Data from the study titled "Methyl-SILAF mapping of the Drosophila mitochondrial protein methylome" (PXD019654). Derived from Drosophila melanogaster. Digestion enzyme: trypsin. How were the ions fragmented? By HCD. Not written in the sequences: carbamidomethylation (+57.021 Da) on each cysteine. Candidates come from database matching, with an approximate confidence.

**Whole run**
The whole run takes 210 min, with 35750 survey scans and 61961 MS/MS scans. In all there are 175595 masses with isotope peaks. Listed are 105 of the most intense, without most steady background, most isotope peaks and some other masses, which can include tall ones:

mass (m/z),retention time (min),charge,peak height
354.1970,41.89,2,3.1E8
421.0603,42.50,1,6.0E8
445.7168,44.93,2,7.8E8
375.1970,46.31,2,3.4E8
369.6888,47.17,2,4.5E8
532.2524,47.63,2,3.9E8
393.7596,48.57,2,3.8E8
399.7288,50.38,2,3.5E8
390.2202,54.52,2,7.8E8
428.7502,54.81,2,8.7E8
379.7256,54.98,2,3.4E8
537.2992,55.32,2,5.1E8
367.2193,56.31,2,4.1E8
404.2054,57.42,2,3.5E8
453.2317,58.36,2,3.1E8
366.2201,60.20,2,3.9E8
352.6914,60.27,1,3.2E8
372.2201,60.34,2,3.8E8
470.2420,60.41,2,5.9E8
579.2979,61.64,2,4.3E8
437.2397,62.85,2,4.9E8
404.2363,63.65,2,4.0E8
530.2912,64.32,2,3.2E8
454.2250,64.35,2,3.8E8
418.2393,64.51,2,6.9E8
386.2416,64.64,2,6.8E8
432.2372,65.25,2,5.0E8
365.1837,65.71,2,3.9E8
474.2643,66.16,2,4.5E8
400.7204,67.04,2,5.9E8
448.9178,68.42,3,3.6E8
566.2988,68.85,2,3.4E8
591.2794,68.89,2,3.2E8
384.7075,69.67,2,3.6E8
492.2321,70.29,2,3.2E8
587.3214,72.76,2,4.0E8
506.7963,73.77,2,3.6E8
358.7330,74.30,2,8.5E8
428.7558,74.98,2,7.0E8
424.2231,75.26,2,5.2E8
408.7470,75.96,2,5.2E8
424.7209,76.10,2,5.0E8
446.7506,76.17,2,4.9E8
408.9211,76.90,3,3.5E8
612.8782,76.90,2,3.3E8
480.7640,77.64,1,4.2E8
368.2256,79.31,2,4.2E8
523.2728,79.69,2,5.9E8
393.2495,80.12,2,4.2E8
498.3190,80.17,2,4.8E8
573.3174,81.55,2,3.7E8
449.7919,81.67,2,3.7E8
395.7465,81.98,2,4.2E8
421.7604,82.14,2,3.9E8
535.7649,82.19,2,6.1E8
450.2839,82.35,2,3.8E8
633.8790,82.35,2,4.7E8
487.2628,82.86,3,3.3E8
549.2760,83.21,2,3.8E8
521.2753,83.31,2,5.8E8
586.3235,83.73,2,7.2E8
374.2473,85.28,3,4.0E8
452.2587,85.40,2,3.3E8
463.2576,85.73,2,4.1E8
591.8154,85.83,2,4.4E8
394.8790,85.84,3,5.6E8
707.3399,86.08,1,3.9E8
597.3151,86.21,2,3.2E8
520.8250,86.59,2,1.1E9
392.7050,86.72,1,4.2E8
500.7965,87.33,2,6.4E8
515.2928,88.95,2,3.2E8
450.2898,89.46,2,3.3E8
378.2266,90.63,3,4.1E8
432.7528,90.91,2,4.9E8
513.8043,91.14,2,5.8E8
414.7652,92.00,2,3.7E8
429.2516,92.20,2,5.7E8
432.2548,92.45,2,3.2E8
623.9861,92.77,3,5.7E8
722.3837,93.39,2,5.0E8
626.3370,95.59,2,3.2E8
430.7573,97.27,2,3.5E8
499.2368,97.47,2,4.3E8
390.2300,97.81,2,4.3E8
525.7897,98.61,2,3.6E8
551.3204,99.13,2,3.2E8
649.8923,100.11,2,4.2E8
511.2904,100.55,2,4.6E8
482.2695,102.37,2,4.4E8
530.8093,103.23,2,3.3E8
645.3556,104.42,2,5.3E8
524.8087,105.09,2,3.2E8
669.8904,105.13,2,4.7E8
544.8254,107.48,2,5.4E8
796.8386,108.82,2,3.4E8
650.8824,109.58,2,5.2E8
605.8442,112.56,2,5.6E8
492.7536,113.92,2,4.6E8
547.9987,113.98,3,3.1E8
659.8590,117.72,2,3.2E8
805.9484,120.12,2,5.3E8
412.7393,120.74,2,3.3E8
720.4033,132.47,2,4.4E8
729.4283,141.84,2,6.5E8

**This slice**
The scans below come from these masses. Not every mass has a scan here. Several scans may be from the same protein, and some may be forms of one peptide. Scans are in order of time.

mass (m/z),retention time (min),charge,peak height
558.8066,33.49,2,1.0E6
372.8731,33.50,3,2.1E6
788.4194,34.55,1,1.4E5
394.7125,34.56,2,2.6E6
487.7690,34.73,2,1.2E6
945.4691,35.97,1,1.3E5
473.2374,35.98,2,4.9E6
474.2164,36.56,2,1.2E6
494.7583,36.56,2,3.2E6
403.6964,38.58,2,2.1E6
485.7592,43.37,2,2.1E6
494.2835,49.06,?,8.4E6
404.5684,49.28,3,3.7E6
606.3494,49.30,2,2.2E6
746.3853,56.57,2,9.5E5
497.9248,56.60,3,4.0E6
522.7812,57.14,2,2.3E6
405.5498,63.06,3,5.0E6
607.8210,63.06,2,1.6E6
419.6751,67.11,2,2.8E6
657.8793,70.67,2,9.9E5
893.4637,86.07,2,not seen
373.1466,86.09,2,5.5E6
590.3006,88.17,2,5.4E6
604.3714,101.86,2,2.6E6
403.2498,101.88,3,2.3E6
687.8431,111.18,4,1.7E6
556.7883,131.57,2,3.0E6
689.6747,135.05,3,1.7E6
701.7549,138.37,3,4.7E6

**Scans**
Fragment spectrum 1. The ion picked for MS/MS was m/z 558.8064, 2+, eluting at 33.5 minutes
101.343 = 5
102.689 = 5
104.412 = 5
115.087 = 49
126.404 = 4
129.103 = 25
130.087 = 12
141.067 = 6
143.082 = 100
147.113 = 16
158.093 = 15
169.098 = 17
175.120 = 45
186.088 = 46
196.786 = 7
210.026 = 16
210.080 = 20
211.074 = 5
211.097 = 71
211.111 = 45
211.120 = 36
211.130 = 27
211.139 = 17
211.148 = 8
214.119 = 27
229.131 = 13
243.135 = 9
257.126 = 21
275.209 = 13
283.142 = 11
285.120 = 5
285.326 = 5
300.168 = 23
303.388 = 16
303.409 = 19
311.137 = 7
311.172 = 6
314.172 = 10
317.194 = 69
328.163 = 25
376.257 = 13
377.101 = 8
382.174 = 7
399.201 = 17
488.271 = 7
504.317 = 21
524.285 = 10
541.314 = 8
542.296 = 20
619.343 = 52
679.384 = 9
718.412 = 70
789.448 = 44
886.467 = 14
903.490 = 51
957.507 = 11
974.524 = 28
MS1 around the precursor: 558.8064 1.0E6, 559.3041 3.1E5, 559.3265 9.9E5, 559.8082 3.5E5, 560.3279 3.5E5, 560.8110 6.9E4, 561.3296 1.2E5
Fragment ions: b2 143.082, y6 718.412, y5 619.343, y8 903.490, a2 115.087, AN internal 186.088, y7 789.448, y9 974.524, b3 214.119, y1-H2O 129.103, b4 328.163, a4 300.168, y4 504.317, AAN internal 257.126, b5 399.201, y1 147.113, AN-CO internal 158.093, y8-NH3 886.467, y2 275.209, y3 376.257, y1-NH3 130.087, y9-NH3 957.507, b4-NH3 311.137, b5-NH3 382.174
Peptide call: AAANAVDQTKK
Estimated confidence: secure, 99%
Source protein: GH20817p (Dmel\CG1648, Q7K2P3)

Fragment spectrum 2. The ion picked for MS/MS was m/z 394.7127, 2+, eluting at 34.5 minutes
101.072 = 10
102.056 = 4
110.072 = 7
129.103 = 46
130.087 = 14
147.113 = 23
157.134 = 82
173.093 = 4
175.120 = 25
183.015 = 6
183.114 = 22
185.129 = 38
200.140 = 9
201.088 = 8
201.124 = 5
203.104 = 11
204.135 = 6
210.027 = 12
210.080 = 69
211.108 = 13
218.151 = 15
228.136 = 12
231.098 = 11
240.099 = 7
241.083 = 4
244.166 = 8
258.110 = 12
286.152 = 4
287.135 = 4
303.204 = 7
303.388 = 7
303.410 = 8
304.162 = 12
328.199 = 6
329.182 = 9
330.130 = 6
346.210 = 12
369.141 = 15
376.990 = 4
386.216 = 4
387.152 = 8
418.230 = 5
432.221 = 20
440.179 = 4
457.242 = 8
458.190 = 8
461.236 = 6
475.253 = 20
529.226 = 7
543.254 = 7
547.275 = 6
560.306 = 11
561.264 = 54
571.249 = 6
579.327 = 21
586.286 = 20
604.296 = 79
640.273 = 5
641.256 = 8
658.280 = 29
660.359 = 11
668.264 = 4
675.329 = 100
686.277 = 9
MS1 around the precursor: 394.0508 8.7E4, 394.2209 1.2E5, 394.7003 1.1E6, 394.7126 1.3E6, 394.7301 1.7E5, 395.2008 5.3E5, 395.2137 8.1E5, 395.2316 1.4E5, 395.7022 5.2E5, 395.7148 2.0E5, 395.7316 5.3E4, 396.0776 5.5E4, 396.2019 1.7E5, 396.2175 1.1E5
Fragment ions: y6 675.329, a2 157.134, y5 604.296, y1-H2O 129.103, b2 185.129, y1 147.113, y5-H2O 586.286, y4 475.253, y2 218.151, EEQ-H2O internal 369.141, y1-NH3 130.087, y3 346.210, EQ internal 258.110, imm(Q) 101.072, y3-NH3 329.182, y2-H2O 200.140, EEQ internal 387.152, AEEQ internal 458.190, AE internal 201.088, y4-H2O 457.242, EQ-H2O internal 240.099, y3-H2O 328.199, AEE internal 330.130, y2-NH3 201.124, AE-CO internal 173.093, imm(E) 102.056
Peptide call: LAEEQAK
Estimated confidence: secure, 99%
Source protein: GH20817p (Dmel\CG1648, Q7K2P3)

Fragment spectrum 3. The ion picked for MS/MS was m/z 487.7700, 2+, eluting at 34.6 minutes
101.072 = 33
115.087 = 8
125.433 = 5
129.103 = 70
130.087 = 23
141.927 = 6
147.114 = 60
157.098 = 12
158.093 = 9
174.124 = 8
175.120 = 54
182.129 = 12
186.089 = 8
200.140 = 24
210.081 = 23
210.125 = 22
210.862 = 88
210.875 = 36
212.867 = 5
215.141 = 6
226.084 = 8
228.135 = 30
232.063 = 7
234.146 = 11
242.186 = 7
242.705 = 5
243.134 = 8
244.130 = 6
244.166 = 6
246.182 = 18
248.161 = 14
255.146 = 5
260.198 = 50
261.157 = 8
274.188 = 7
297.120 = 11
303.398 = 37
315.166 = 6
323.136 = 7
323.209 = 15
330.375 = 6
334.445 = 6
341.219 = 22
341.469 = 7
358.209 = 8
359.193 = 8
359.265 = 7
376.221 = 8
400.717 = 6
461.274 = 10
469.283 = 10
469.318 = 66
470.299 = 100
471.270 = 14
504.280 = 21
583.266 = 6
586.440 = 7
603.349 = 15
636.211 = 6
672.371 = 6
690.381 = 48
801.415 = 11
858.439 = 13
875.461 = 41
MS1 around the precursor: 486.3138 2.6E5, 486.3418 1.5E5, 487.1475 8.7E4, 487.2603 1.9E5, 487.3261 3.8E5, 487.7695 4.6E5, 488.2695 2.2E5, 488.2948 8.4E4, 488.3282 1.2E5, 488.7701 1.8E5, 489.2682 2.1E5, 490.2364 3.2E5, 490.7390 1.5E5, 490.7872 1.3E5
Fragment ions: a2 129.103, y1 147.114, y6 690.381, y8 875.461, imm(Q) 101.072, y1-NH3 130.087, y4 504.280, y5 603.349, y2 248.161, y8-NH3 858.439, b2 157.098, y7-NH3 801.415, y3 376.221, y3-H2O 358.209, y3-NH3 359.193, y7-H2O(2+) 400.717, y4-NH3(2+) 244.130, y6-H2O 672.371, QSV internal 315.166
Peptide call: VGQSVQQTK
Estimated confidence: secure, 99%
Source protein: GH20817p (Dmel\CG1648, Q7K2P3)

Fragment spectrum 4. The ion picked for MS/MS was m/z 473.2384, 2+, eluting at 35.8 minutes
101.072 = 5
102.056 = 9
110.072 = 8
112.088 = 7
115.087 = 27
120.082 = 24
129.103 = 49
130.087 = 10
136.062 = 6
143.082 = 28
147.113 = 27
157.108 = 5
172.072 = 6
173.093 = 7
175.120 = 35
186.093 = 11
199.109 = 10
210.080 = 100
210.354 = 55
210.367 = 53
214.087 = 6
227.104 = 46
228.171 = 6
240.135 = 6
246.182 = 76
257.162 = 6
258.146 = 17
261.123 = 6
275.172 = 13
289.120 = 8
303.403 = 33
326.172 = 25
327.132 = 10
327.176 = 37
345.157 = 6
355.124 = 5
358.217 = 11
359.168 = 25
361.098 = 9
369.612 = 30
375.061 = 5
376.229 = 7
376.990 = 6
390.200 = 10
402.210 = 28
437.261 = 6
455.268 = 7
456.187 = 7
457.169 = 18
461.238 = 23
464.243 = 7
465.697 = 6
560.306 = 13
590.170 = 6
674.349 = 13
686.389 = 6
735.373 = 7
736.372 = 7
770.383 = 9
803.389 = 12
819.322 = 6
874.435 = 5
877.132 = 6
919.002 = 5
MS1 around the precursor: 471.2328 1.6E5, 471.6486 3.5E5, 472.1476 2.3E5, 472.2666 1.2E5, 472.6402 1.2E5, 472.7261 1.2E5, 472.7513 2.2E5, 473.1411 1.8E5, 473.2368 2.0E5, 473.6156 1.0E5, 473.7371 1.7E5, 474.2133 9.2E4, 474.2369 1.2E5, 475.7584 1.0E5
Fragment ions: y1-H2O 129.103, b2 143.082, a2 115.087, y1 147.113, y4 461.238, y2-NH3 258.146, y5 560.306, y6 674.349, y2 275.172, y7 803.389, y1-NH3 130.087, y3 390.200, imm(E) 102.056, y2-H2O 257.162, imm(Q) 101.072, y8 874.435
Peptide call: AAENVADQK
Estimated confidence: secure, 99%
Source protein: GH20817p (Dmel\CG1648, Q7K2P3)

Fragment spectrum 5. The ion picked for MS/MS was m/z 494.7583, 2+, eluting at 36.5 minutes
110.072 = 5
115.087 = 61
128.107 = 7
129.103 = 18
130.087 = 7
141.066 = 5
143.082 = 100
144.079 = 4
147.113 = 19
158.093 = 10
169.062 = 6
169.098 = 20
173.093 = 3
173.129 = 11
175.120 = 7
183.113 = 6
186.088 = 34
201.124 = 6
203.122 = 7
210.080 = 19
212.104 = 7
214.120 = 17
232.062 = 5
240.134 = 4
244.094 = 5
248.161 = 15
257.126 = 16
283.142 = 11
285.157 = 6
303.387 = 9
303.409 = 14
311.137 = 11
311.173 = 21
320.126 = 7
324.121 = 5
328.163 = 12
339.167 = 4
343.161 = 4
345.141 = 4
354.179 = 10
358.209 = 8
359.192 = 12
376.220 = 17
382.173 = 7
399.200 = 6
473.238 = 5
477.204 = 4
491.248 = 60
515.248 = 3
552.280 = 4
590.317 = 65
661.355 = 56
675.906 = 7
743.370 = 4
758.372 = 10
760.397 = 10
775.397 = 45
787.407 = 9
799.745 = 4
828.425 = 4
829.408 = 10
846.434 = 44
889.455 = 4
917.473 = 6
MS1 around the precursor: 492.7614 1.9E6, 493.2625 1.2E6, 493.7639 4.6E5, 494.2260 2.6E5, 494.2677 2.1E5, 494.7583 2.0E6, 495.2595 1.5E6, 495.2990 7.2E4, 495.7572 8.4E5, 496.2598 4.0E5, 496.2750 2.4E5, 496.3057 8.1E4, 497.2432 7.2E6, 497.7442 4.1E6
Against scan 1, this peptide measures about 128.10 Da lighter. Recurring here: that scan's b2, b3, b4, b5 and y1. Moved by the same mass: that scan's y3 to 248.161 (y2 here), y4 to 376.220 (y3 here), y5 to 491.248 (y4 here), y6 to 590.317 (y5 here), y7 to 661.355 (y6 here).
Fragment ions: b2 143.082, y5 590.317, a2 115.087, y4 491.248, y6 661.355, y7 775.397, y8 846.434, AN internal 186.088, y1 147.113, y1-H2O 129.103, y3 376.220, b3 214.120, AAN internal 257.126, y2 248.161, y3-NH3 359.192, b4 328.163, b4-NH3 311.137, y8-NH3 829.408, y7-NH3 758.372, AN-CO internal 158.093, y3-H2O 358.209, y1-NH3 130.087, b5-NH3 382.173, y9 917.473, b5 399.200, NAV internal 285.157, DQ internal 244.094, y4-H2O 473.238, y8-H2O 828.425, DQT internal 345.141, VDQ internal 343.161
Peptide call: AAANAVDQTK
Estimated confidence: secure, 99%
Source protein: GH20817p (Dmel\CG1648, Q7K2P3)

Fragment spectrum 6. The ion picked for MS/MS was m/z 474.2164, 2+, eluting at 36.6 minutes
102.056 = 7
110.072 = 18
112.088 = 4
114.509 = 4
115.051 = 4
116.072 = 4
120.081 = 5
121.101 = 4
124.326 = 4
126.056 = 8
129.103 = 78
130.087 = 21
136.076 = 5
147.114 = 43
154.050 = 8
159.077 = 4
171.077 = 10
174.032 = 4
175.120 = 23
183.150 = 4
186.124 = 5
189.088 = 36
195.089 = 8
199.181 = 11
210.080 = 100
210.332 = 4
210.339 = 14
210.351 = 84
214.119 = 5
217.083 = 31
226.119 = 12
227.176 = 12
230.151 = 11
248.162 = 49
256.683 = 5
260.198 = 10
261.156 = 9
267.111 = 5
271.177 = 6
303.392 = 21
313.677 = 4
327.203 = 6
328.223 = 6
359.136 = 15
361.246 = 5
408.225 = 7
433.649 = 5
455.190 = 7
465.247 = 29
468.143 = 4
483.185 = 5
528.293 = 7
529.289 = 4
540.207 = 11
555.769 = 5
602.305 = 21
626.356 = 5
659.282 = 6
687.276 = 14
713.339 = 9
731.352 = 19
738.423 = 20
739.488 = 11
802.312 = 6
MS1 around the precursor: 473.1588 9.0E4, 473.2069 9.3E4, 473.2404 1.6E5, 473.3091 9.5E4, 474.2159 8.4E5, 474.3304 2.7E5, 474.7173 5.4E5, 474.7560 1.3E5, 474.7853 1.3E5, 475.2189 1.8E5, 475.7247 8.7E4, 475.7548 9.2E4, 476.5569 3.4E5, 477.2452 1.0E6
Fragment ions: y1-H2O 129.103, y1 147.114, a2 189.088, b2 217.083, y4 465.247, y1-NH3 130.087, y5 602.305, y6 731.352, imm(H) 110.072, b6 687.276, b5 540.207, y2 261.156, y6-H2O 713.339, y3 408.225, a4 455.190, imm(E) 102.056, a6 659.282, b4 483.185, imm(F) 120.081
Peptide call: SEEHGFNK
Estimated confidence: secure, 99%
Source protein: ATP-dependent zinc metalloprotease YME1L (YME1L, F3YDF1)

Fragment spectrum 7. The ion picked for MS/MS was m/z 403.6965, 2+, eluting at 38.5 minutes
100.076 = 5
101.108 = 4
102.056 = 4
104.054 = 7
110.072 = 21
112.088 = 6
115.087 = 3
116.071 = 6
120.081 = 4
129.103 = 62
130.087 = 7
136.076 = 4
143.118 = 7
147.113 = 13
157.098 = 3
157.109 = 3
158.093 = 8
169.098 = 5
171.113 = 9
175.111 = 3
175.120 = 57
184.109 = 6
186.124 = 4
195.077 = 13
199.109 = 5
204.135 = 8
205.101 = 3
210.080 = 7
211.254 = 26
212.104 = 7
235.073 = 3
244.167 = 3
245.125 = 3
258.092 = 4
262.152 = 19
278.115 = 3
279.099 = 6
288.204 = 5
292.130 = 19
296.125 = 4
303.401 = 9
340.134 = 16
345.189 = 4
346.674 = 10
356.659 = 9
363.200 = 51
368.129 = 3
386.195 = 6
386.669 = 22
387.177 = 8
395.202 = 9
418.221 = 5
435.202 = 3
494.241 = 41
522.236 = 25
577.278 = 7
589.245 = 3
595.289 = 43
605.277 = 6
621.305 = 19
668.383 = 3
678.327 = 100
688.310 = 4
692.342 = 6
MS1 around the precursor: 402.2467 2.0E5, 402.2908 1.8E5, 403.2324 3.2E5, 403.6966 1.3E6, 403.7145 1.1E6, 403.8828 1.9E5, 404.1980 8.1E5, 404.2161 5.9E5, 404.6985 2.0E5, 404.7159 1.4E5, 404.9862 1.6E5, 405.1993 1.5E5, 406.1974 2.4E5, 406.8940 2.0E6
Fragment ions: y1 175.120, y3 363.200, y5 595.289, y4 494.241, y2 262.152, b2-NH3 195.077, y6(2+) 346.674, y1-NH3 158.093, imm(M) 104.054, b2 212.104, y5-H2O 577.278, imm(R-NH3) 112.088, a2 184.109, y6 692.342, y3-H2O 345.189, b3-NH3 296.125, y2-NH3 245.125, y1-H2O 157.109
Peptide call: NPTMTSR
Estimated confidence: secure, 99%
Source protein: ATP-dependent zinc metalloprotease YME1L (YME1L, F3YDF1)

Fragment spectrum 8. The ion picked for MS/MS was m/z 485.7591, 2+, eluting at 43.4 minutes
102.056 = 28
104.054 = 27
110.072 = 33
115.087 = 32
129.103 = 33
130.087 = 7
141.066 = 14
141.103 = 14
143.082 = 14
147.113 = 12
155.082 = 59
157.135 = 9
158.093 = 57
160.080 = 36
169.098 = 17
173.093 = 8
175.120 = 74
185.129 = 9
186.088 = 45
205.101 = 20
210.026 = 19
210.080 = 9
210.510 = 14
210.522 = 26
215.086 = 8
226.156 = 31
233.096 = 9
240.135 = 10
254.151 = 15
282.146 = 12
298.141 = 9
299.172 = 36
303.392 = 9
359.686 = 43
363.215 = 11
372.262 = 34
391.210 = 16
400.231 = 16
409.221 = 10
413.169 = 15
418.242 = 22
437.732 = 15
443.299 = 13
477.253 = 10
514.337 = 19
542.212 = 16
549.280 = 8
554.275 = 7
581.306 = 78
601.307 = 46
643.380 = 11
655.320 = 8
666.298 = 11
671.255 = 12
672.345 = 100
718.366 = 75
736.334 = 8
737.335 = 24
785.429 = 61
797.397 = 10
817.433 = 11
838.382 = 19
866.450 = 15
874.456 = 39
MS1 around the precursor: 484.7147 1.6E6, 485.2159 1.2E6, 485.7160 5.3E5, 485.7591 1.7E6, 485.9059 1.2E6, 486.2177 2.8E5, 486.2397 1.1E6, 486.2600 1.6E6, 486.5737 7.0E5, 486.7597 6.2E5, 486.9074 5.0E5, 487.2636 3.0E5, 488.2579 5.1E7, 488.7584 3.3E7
Fragment ions: y6 672.345, y1 175.120, y7 785.429, a2 158.093, y5 601.307, b2 186.088, b3 299.172, y3 400.231, b3-NH3 282.146, y6-NH3 655.320
Peptide call: NALANSPQR
Estimated confidence: secure, 99%
Source protein: ATP-dependent zinc metalloprotease YME1L (YME1L, F3YDF1)
Probably mixed in: AAPAEDEEEAAPKK/3 at m/z 485.91, with b2 143.082, y1 147.113, b3 240.135, y3 372.262, y4 443.299, y5 514.337, y6 643.380

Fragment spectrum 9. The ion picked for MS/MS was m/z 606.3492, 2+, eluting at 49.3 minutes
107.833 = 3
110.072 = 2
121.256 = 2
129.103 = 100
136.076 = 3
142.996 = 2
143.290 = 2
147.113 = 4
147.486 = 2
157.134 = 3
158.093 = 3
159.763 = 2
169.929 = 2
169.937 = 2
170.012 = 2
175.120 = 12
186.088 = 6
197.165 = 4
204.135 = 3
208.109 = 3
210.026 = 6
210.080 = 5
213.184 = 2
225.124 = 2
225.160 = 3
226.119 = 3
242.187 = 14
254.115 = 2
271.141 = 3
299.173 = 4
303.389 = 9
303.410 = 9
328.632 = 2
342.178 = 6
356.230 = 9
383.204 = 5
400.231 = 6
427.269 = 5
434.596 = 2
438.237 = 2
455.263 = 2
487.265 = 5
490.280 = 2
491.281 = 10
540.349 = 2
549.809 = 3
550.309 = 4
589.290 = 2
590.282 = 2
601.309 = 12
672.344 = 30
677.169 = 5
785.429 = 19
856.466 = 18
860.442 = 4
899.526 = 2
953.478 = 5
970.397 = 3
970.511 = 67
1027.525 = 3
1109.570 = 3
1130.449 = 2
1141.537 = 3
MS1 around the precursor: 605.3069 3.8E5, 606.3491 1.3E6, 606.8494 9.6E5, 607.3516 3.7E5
Relative to scan 8, the neutral mass is about 241.18 Da heavier. Recurring here: scan 8's y1, y3, y5, y6 and y7. Moved by the same mass: that scan's b2 to 427.269 (b4 here), b3 to 540.349 (b5 here).
Fragment ions: y9 970.511, y6 672.344, y7 785.429, y8 856.466, b2 242.187, y1 175.120, y5 601.309, b3 356.230, y3 400.231, NA internal 186.088, y3-NH3 383.204, b4 427.269, y4 487.265, y9-NH3 953.478, NAL internal 299.173, y1-NH3 158.093, y10(2+) 549.809, b2-NH3 225.160, PQ internal 226.119, b5 540.349, b9(2+) 455.263
Peptide call: LKNALANSPQR
Estimated confidence: secure, 99%
Source protein: ATP-dependent zinc metalloprotease YME1L (YME1L, F3YDF1)

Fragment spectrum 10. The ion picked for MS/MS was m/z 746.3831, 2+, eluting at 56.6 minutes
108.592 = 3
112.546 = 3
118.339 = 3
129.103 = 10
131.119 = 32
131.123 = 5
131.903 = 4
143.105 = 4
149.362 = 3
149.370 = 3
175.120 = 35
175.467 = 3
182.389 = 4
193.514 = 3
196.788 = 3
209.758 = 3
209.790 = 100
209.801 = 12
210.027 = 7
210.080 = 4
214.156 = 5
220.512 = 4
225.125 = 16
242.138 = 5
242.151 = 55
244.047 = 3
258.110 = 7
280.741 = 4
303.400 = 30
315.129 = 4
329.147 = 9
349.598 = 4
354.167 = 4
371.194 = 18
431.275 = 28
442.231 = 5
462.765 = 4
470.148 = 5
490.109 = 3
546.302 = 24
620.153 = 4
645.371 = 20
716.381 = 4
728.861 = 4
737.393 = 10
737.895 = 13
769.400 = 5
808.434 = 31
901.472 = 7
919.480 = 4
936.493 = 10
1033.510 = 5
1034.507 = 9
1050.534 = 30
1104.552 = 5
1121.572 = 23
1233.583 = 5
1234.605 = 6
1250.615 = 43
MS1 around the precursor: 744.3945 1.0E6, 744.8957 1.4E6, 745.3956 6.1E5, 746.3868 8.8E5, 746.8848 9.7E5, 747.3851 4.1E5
Fragment ions: b2 242.151, y10 1250.615, y1 175.120, y6 808.434, y8 1050.534, y3 431.275, y4 546.302, y9 1121.572, y5 645.371, b3 371.194, b2-NH3 225.125, y7 936.493, QEA internal 329.147, QE internal 258.110, y8-NH3 1033.510, b4 442.231, y10-NH3 1233.583, y9-NH3 1104.552, a2 214.156, b3-NH3 354.167, EAN internal 315.129
Peptide call: LQEANQYVDQKR
Estimated confidence: secure, 99%
Source protein: GH20817p (Dmel\CG1648, Q7K2P3)

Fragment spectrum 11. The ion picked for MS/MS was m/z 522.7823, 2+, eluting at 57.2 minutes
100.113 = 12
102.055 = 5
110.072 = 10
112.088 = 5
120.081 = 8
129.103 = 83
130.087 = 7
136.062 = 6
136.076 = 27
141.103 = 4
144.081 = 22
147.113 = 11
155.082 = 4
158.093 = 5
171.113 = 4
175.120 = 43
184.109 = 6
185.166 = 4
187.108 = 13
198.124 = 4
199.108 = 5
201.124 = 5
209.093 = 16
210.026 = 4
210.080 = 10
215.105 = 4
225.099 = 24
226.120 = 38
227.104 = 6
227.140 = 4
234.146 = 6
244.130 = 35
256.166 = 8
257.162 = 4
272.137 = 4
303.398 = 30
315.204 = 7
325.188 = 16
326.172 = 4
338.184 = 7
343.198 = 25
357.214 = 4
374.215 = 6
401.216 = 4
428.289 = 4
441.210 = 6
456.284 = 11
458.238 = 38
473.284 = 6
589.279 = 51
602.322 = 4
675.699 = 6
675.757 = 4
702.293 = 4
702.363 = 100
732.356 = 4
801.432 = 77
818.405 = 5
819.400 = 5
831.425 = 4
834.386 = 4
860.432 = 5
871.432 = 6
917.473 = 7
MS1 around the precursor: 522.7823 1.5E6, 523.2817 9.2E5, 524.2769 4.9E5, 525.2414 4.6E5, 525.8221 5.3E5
Fragment ions: y6 702.363, y7 801.432, y5 589.279, y1 175.120, b2-H2O 226.120, y4 458.238, b2 244.130, b3 343.198, b3-H2O 325.188, b4 456.284, a3 315.204, b2-NH3 227.104, y4-NH3 441.210, imm(R-NH3) 112.088, y1-NH3 158.093, imm(E) 102.055, b3-NH3 326.172, GP internal 155.082, y3 401.216, a4 428.289
Peptide call: DKVLMGPER
Estimated confidence: secure, 99%
Source protein: ATP-dependent zinc metalloprotease YME1L (YME1L, F3YDF1)

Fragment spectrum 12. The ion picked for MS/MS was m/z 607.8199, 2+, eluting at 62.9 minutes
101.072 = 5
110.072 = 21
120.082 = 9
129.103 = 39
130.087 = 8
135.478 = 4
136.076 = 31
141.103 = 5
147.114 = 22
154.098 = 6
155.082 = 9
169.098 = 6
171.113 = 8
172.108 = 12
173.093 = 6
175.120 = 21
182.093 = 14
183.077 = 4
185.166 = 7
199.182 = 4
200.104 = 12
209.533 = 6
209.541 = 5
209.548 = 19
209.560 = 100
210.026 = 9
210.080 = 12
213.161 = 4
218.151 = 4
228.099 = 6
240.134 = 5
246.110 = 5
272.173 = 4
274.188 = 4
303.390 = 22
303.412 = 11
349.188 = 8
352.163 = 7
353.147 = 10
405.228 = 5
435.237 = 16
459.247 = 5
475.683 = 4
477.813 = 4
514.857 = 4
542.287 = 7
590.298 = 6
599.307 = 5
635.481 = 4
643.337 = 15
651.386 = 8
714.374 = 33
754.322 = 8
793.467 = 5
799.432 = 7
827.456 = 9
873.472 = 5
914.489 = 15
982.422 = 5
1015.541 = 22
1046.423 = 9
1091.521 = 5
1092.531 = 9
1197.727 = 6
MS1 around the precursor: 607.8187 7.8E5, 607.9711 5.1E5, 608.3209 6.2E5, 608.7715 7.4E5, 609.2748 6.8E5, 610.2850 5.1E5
Fragment ions: y6 714.374, y9 1015.541, imm(H) 110.072, y1 175.120, y5 643.337, y8 914.489, b2-H2O 182.093, b2 200.104, a2 172.108, y7 827.456, y4 542.287, y3 405.228, a1 101.072, p-NH3(2+) 599.307, y2 274.188, b2-NH3 183.077
Peptide call: QATSIATHMVR
Estimated confidence: secure, 99%
Source protein: ATP-dependent zinc metalloprotease YME1L (YME1L, F3YDF1)

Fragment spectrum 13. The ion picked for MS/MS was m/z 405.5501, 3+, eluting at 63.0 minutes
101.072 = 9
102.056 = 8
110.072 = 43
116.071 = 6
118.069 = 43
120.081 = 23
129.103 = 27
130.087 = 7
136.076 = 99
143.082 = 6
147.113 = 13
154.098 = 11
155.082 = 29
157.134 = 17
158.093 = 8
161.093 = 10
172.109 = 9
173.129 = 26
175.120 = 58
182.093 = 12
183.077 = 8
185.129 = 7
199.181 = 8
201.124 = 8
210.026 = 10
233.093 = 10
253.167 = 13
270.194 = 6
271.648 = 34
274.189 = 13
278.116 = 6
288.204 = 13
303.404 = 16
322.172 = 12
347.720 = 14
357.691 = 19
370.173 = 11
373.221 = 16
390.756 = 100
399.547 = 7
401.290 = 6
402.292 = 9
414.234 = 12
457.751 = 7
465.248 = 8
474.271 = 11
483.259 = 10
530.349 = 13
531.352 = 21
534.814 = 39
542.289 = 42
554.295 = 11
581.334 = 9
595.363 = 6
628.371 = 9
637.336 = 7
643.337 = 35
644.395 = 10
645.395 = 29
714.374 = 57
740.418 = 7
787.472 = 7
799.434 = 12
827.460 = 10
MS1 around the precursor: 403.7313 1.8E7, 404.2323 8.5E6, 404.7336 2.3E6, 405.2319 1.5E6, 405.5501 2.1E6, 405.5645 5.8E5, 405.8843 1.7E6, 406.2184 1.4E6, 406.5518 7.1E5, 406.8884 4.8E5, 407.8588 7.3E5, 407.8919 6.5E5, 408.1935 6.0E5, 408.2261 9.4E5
The same neutral mass as scan 12, at another charge and at about the same time. Shared peaks include scan 12's y1, y2, y4, y5, y6 and y7.
Fragment ions: y1 175.120, y6 714.374, imm(H) 110.072, y4 542.289, y5 643.337, y4(2+) 271.648, y6(2+) 357.691, y2 274.189, y5(2+) 322.172, b2-H2O 182.093, y7(2+) 414.234, b6-H2O 554.295, b4-H2O 370.173, b5-H2O 483.259, y7 827.460, a2 172.109, a1 101.072, b2-NH3 183.077, y1-NH3 158.093, p-H2O(3+) 399.547, y8(2+) 457.751
Peptide call: QATSIATHMVR
Estimated confidence: secure, 99%
Source protein: ATP-dependent zinc metalloprotease YME1L (YME1L, F3YDF1)

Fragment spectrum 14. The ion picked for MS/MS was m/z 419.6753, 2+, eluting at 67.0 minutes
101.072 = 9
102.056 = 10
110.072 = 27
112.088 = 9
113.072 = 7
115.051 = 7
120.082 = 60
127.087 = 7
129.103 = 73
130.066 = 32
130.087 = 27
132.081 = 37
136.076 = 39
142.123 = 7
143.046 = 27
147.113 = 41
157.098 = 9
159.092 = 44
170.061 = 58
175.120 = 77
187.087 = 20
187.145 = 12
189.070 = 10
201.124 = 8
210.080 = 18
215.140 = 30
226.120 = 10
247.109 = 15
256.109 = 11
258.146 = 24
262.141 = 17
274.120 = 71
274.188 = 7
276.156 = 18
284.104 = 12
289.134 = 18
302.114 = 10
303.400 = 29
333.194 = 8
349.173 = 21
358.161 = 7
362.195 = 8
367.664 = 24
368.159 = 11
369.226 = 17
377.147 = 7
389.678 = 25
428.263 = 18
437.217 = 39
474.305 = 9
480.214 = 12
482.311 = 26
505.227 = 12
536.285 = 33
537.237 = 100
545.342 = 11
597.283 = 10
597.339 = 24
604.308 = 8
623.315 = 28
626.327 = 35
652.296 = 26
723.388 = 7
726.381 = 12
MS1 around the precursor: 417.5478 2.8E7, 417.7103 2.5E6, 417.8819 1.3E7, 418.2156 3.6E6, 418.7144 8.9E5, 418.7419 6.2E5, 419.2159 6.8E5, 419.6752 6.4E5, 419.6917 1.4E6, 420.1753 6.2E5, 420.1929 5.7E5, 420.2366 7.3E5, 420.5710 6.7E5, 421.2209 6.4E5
Fragment ions: y5 537.237, y1-H2O 129.103, a2 274.120, imm(W) 159.092, y1 147.113, y1-NH3 130.087, y3 349.173, y2 262.141, b2-H2O 284.104, y4 480.214, b2 302.114
Peptide call: DWGMSDK
Estimated confidence: secure, 99%
Source protein: ATP-dependent zinc metalloprotease YME1L (YME1L, F3YDF1)

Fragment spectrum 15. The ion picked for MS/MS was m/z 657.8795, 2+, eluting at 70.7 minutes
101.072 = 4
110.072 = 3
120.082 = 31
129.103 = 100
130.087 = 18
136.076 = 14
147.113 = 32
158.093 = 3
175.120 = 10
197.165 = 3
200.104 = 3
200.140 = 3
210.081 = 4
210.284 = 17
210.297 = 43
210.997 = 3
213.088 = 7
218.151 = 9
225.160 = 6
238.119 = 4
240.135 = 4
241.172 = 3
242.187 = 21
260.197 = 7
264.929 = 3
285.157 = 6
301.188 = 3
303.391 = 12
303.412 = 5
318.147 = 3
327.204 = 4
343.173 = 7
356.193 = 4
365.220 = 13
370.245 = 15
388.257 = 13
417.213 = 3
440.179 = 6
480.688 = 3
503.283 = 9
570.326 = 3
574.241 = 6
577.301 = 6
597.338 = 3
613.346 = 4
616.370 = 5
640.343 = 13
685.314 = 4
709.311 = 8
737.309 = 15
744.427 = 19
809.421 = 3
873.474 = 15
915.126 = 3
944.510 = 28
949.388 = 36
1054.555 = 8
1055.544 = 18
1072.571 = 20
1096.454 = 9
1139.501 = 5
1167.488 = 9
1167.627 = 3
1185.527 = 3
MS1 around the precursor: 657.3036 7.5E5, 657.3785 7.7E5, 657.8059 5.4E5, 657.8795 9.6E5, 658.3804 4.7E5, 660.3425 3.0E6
Fragment ions: y1-H2O 129.103, y1 147.113, y10 944.510, b2 242.187, y11 1072.571, y8 744.427, y11-NH3 1055.544, y1-NH3 130.087, b3 370.245, y9 873.474, y4 388.257, y5 503.283, b11 1054.555, y2 260.197, b2-NH3 225.160, y6 616.370, imm(Q) 101.072, b5 570.326
Peptide call: LKQAEGAIDGALK as its M+1 isotope
Estimated confidence: secure, 99%
Source protein: GH20817p (Dmel\CG1648, Q7K2P3)

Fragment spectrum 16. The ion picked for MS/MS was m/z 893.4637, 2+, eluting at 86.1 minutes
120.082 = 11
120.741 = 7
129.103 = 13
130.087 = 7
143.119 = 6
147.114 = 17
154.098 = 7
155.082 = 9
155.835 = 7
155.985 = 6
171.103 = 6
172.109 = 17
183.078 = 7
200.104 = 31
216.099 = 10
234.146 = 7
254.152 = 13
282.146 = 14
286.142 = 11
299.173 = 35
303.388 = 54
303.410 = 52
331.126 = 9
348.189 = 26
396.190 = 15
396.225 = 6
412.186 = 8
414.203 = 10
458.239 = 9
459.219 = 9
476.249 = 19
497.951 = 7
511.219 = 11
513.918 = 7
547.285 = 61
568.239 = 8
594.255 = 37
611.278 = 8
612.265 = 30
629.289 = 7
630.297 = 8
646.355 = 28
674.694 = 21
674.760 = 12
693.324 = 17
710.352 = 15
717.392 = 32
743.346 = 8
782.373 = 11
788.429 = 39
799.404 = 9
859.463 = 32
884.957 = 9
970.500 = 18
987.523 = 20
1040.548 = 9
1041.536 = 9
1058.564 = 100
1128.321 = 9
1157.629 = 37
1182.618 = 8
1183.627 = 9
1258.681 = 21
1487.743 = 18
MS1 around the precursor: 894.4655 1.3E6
Fragment ions: y11 1058.564, y5 547.285, y8 788.429, y12 1157.629, b3 299.173, y9 859.463, y7 717.392, b2 200.104, b6-NH3 612.265, y6 646.355, y3 348.189, y13 1258.681, y10 987.523, y4 476.249, y10-NH3 970.500, y15 1487.743, a2 172.109, y1 147.114, b4-H2O 396.190, b7-H2O 710.352, b3-NH3 282.146, y1-H2O 129.103, b5-NH3 511.219, b8-NH3 782.373, AVD internal 286.142, NT internal 216.099, b4 414.203, y11-H2O 1040.548, b8 799.404, DNT internal 331.126, y4-H2O 458.239, y11-NH3 1041.536, y4-NH3 459.219, p-NH3(2+) 884.957, b6-H2O 611.278, y2 234.146, y1-NH3 130.087, b6 629.289, b2-NH3 183.078
Peptide call: QAVDNTVAQAAAVAQNSK
Estimated confidence: secure, 99%
Source protein: GH20817p (Dmel\CG1648, Q7K2P3)

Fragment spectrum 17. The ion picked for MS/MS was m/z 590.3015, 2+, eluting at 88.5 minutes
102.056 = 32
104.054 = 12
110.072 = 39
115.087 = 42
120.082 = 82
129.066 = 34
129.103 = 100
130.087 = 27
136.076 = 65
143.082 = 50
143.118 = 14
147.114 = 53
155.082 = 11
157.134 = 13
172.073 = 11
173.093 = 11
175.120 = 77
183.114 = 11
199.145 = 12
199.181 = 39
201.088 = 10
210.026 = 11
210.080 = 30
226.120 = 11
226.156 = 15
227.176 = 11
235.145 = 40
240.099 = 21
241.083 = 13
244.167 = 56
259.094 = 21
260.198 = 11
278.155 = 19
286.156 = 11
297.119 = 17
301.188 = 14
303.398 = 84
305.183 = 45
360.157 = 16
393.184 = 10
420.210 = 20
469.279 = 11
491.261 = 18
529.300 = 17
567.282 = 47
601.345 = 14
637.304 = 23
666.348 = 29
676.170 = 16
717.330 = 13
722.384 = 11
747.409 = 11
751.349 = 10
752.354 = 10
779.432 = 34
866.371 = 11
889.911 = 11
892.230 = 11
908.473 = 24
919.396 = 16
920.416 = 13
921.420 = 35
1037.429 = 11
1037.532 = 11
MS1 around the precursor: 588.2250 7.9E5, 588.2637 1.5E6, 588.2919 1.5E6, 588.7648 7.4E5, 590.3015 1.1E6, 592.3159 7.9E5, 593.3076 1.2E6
Fragment ions: y1-H2O 129.103, imm(F) 120.082, y1 147.114, b2 143.082, y5 567.282, a2 115.087, y7 779.432, imm(E) 102.056, y6 666.348, y1-NH3 130.087, y8 908.473, y4 420.210
Peptide call: AAEELVFGTDK
Estimated confidence: secure, 99%
Source protein: ATP-dependent zinc metalloprotease YME1L (YME1L, F3YDF1)

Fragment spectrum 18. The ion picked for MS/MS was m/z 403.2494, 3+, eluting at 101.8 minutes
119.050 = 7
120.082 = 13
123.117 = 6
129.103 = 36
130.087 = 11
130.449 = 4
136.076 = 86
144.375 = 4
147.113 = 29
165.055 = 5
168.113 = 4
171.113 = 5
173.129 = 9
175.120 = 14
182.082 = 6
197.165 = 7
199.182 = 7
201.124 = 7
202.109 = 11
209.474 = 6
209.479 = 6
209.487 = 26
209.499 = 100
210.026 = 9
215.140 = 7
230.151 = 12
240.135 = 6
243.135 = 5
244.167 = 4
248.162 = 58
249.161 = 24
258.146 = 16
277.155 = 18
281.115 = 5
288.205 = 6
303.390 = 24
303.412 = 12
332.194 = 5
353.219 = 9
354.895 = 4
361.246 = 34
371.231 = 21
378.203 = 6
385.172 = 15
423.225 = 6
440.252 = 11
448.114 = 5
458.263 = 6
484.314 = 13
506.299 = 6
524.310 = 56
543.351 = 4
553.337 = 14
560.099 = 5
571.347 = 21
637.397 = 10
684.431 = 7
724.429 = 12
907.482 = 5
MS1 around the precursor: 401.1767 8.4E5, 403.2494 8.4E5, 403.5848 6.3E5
Fragment ions: imm(Y) 136.076, y2 248.162, y4 524.310, y1-H2O 129.103, y3 361.246, y1 147.113, LY-CO internal 249.161, b3 371.231, b5 571.347, LY internal 277.155, b2 258.146, b5-H2O 553.337, b4 484.314, a2 230.151, y6 724.429, y1-NH3 130.087, y5 637.397, b3-H2O 353.219, LS-CO internal 173.129, b6 684.431, LT internal 215.140, LS internal 201.124, b2-H2O 240.135, y4-H2O 506.299, YLT internal 378.203, EI internal 243.135, a5 543.351
Peptide call: KEILSLYLTK
Estimated confidence: secure, 99%
Source protein: ATP-dependent zinc metalloprotease YME1L (YME1L, F3YDF1)

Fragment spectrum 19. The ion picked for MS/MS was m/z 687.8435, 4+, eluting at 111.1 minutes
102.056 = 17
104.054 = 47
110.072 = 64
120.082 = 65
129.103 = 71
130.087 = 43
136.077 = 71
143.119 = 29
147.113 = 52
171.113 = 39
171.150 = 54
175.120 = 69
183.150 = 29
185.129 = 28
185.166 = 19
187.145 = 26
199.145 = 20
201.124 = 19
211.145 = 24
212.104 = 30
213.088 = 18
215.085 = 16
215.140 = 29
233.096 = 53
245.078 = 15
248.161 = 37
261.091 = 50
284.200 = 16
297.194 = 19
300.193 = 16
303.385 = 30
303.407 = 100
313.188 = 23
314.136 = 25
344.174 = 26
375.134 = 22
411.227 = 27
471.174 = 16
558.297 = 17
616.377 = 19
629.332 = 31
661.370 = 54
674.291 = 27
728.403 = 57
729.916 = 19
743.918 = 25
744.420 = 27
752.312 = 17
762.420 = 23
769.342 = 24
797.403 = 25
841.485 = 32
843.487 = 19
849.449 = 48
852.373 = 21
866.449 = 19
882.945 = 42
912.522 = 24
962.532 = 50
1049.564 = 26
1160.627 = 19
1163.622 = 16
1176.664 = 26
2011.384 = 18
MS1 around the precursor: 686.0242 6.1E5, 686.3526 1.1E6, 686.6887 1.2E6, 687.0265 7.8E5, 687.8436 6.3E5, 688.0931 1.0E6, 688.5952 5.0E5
Fragment ions: imm(Y) 136.077, y1-H2O 129.103, imm(F) 120.082, imm(H) 110.072, y6 728.403, y1 147.113, y1-NH3 130.087, y16(2+) 882.945, y2 248.161, y7 841.485, y5 629.332, a2 183.150, y3 411.227, y9 1049.564, b2 211.145, y8 912.522, b7 769.342, b8-H2O 852.373, b7-NH3 752.312, y4 558.297, imm(E) 102.056, PDEE internal 471.174, AIV internal 284.200, y11 1163.622
Peptide call: LPDEEANTITAYHEGGHAIVAFYTK as its M+1 isotope
Estimated confidence: secure, 99%
Source protein: ATP-dependent zinc metalloprotease YME1L (YME1L, F3YDF1)

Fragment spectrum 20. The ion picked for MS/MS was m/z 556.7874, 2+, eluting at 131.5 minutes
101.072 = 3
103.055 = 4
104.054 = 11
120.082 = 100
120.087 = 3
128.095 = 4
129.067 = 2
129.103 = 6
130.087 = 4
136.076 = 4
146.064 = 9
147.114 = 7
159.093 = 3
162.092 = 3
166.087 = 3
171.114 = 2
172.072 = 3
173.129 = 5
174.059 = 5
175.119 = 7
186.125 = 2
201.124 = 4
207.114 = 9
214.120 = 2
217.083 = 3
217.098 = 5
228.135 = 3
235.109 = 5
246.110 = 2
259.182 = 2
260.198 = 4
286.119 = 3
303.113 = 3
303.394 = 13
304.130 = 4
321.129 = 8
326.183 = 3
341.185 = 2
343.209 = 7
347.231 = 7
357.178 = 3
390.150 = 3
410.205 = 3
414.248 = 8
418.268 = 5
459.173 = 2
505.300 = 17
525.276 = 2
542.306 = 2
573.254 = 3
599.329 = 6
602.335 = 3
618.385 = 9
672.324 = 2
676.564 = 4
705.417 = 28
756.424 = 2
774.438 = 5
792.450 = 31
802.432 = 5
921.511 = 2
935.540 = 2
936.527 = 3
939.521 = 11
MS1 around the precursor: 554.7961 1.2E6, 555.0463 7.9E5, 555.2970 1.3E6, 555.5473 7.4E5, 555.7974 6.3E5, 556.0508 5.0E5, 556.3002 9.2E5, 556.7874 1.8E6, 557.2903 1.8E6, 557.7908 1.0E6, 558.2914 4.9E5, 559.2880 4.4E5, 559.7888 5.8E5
Fragment ions: imm(F) 120.082, y8 792.450, y7 705.417, y5 505.300, imm(M) 104.054, y9 939.521, y6 618.385, a1 146.064, FS-CO internal 207.114, b2 321.129, y1 147.114, y3 347.231, y1-H2O 129.103, FS internal 235.109, y8-H2O 774.438, SI-CO internal 173.129, y4 418.268, b1 174.059, FS-H2O internal 217.098, y2 260.198, y1-NH3 130.087, SI internal 201.124, b3-H2O 390.150, SAS internal 246.110, y9-H2O 921.511
Peptide call: [+42.0106]-MFSSISASLK
Estimated confidence: secure, 99%
Source protein: GH20817p (Dmel\CG1648, Q7K2P3)

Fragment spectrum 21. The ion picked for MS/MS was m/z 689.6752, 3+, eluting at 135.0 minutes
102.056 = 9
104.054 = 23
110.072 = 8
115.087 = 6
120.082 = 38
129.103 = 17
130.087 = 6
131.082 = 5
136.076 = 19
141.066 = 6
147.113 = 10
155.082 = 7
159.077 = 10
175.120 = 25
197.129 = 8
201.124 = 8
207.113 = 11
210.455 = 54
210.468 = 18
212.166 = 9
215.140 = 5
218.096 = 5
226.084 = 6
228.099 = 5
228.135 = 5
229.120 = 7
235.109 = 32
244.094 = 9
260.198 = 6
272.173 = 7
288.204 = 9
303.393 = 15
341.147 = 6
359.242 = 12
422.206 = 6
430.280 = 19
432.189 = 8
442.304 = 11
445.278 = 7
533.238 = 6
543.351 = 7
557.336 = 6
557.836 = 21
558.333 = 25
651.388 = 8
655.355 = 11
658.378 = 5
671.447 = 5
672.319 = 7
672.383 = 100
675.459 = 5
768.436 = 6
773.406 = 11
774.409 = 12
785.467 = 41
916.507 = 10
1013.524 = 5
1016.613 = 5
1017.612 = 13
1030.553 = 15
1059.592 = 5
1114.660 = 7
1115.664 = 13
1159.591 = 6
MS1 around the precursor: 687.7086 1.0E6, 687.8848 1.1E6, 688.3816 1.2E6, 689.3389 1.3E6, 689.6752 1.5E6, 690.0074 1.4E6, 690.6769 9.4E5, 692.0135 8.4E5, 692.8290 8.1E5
Fragment ions: y6 672.383, y7 785.467, imm(F) 120.082, y5 558.333, y1 175.120, imm(M) 104.054, y4 430.280, y9 1030.553, y3 359.242, y6-NH3 655.355, y8 916.507, b2 159.077, EN internal 244.094, imm(E) 102.056, y2 288.204, b5-H2O 432.189, DL-CO internal 201.124, DL internal 229.120, y7-NH3 768.436, EN-H2O internal 226.084, y10 1159.591, b6-H2O 533.238, b2-H2O 141.066, a2 131.082, y9-NH3 1013.524, IN internal 228.135, b3-H2O 228.099
Peptide call: GTSGFTGADLENMINQAALR as its M+1 isotope
Estimated confidence: secure, 99%
Source protein: ATP-dependent zinc metalloprotease YME1L (YME1L, F3YDF1)

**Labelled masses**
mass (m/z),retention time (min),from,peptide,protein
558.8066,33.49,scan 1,AAANAVDQTKK,GH20817p (Q7K2P3)
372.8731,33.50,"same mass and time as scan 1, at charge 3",AAANAVDQTKK,GH20817p (Q7K2P3)
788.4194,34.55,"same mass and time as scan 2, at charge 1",LAEEQAK,GH20817p (Q7K2P3)
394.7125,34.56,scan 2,LAEEQAK,GH20817p (Q7K2P3)
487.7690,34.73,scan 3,VGQSVQQTK,GH20817p (Q7K2P3)
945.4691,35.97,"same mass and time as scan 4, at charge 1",AAENVADQK,GH20817p (Q7K2P3)
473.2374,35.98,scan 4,AAENVADQK,GH20817p (Q7K2P3)
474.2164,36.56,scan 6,SEEHGFNK,YME1L
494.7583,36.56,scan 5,AAANAVDQTK,GH20817p (Q7K2P3)
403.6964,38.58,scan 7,NPTMTSR,YME1L
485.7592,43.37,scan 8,NALANSPQR,YME1L
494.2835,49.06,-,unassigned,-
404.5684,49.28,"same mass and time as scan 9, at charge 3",LKNALANSPQR,YME1L
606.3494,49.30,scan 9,LKNALANSPQR,YME1L
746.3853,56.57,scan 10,LQEANQYVDQKR,GH20817p (Q7K2P3)
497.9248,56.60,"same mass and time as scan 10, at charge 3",LQEANQYVDQKR,GH20817p (Q7K2P3)
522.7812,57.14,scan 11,DKVLMGPER,YME1L
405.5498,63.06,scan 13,QATSIATHMVR,YME1L
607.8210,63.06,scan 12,QATSIATHMVR,YME1L
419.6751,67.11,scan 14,DWGMSDK,YME1L
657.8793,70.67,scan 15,LKQAEGAIDGALK as its M+1 isotope,GH20817p (Q7K2P3)
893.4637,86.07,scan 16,QAVDNTVAQAAAVAQNSK,GH20817p (Q7K2P3)
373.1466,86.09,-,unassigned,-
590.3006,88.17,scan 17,AAEELVFGTDK,YME1L
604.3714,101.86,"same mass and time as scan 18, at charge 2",KEILSLYLTK,YME1L
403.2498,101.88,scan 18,KEILSLYLTK,YME1L
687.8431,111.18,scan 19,LPDEEANTITAYHEGGHAIVAFYTK as its M+1 isotope,YME1L
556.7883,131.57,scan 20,[+42.0106]-MFSSISASLK,GH20817p (Q7K2P3)
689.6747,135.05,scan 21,GTSGFTGADLENMINQAALR as its M+1 isotope,YME1L
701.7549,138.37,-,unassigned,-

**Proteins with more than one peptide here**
- Scans 1, 2, 3, 4, 5, 10, 15, 16 and 20: 9 peptides of GH20817p (Dmel\CG1648, Q7K2P3). These scans cover residues 1-10, 41-47, 49-57, 102-119, 132-142, 154-175 and 185-196 of its 230 residues.
- Scans 6, 7, 8, 9, 11, 12, 13, 14, 17, 18, 19 and 21: 11 peptides of ATP-dependent zinc metalloprotease YME1L (YME1L, F3YDF1). These scans cover residues 181-198, 217-224, 478-487, 501-520, 539-547, 551-575, 623-633 and 644-661 of its 740 residues.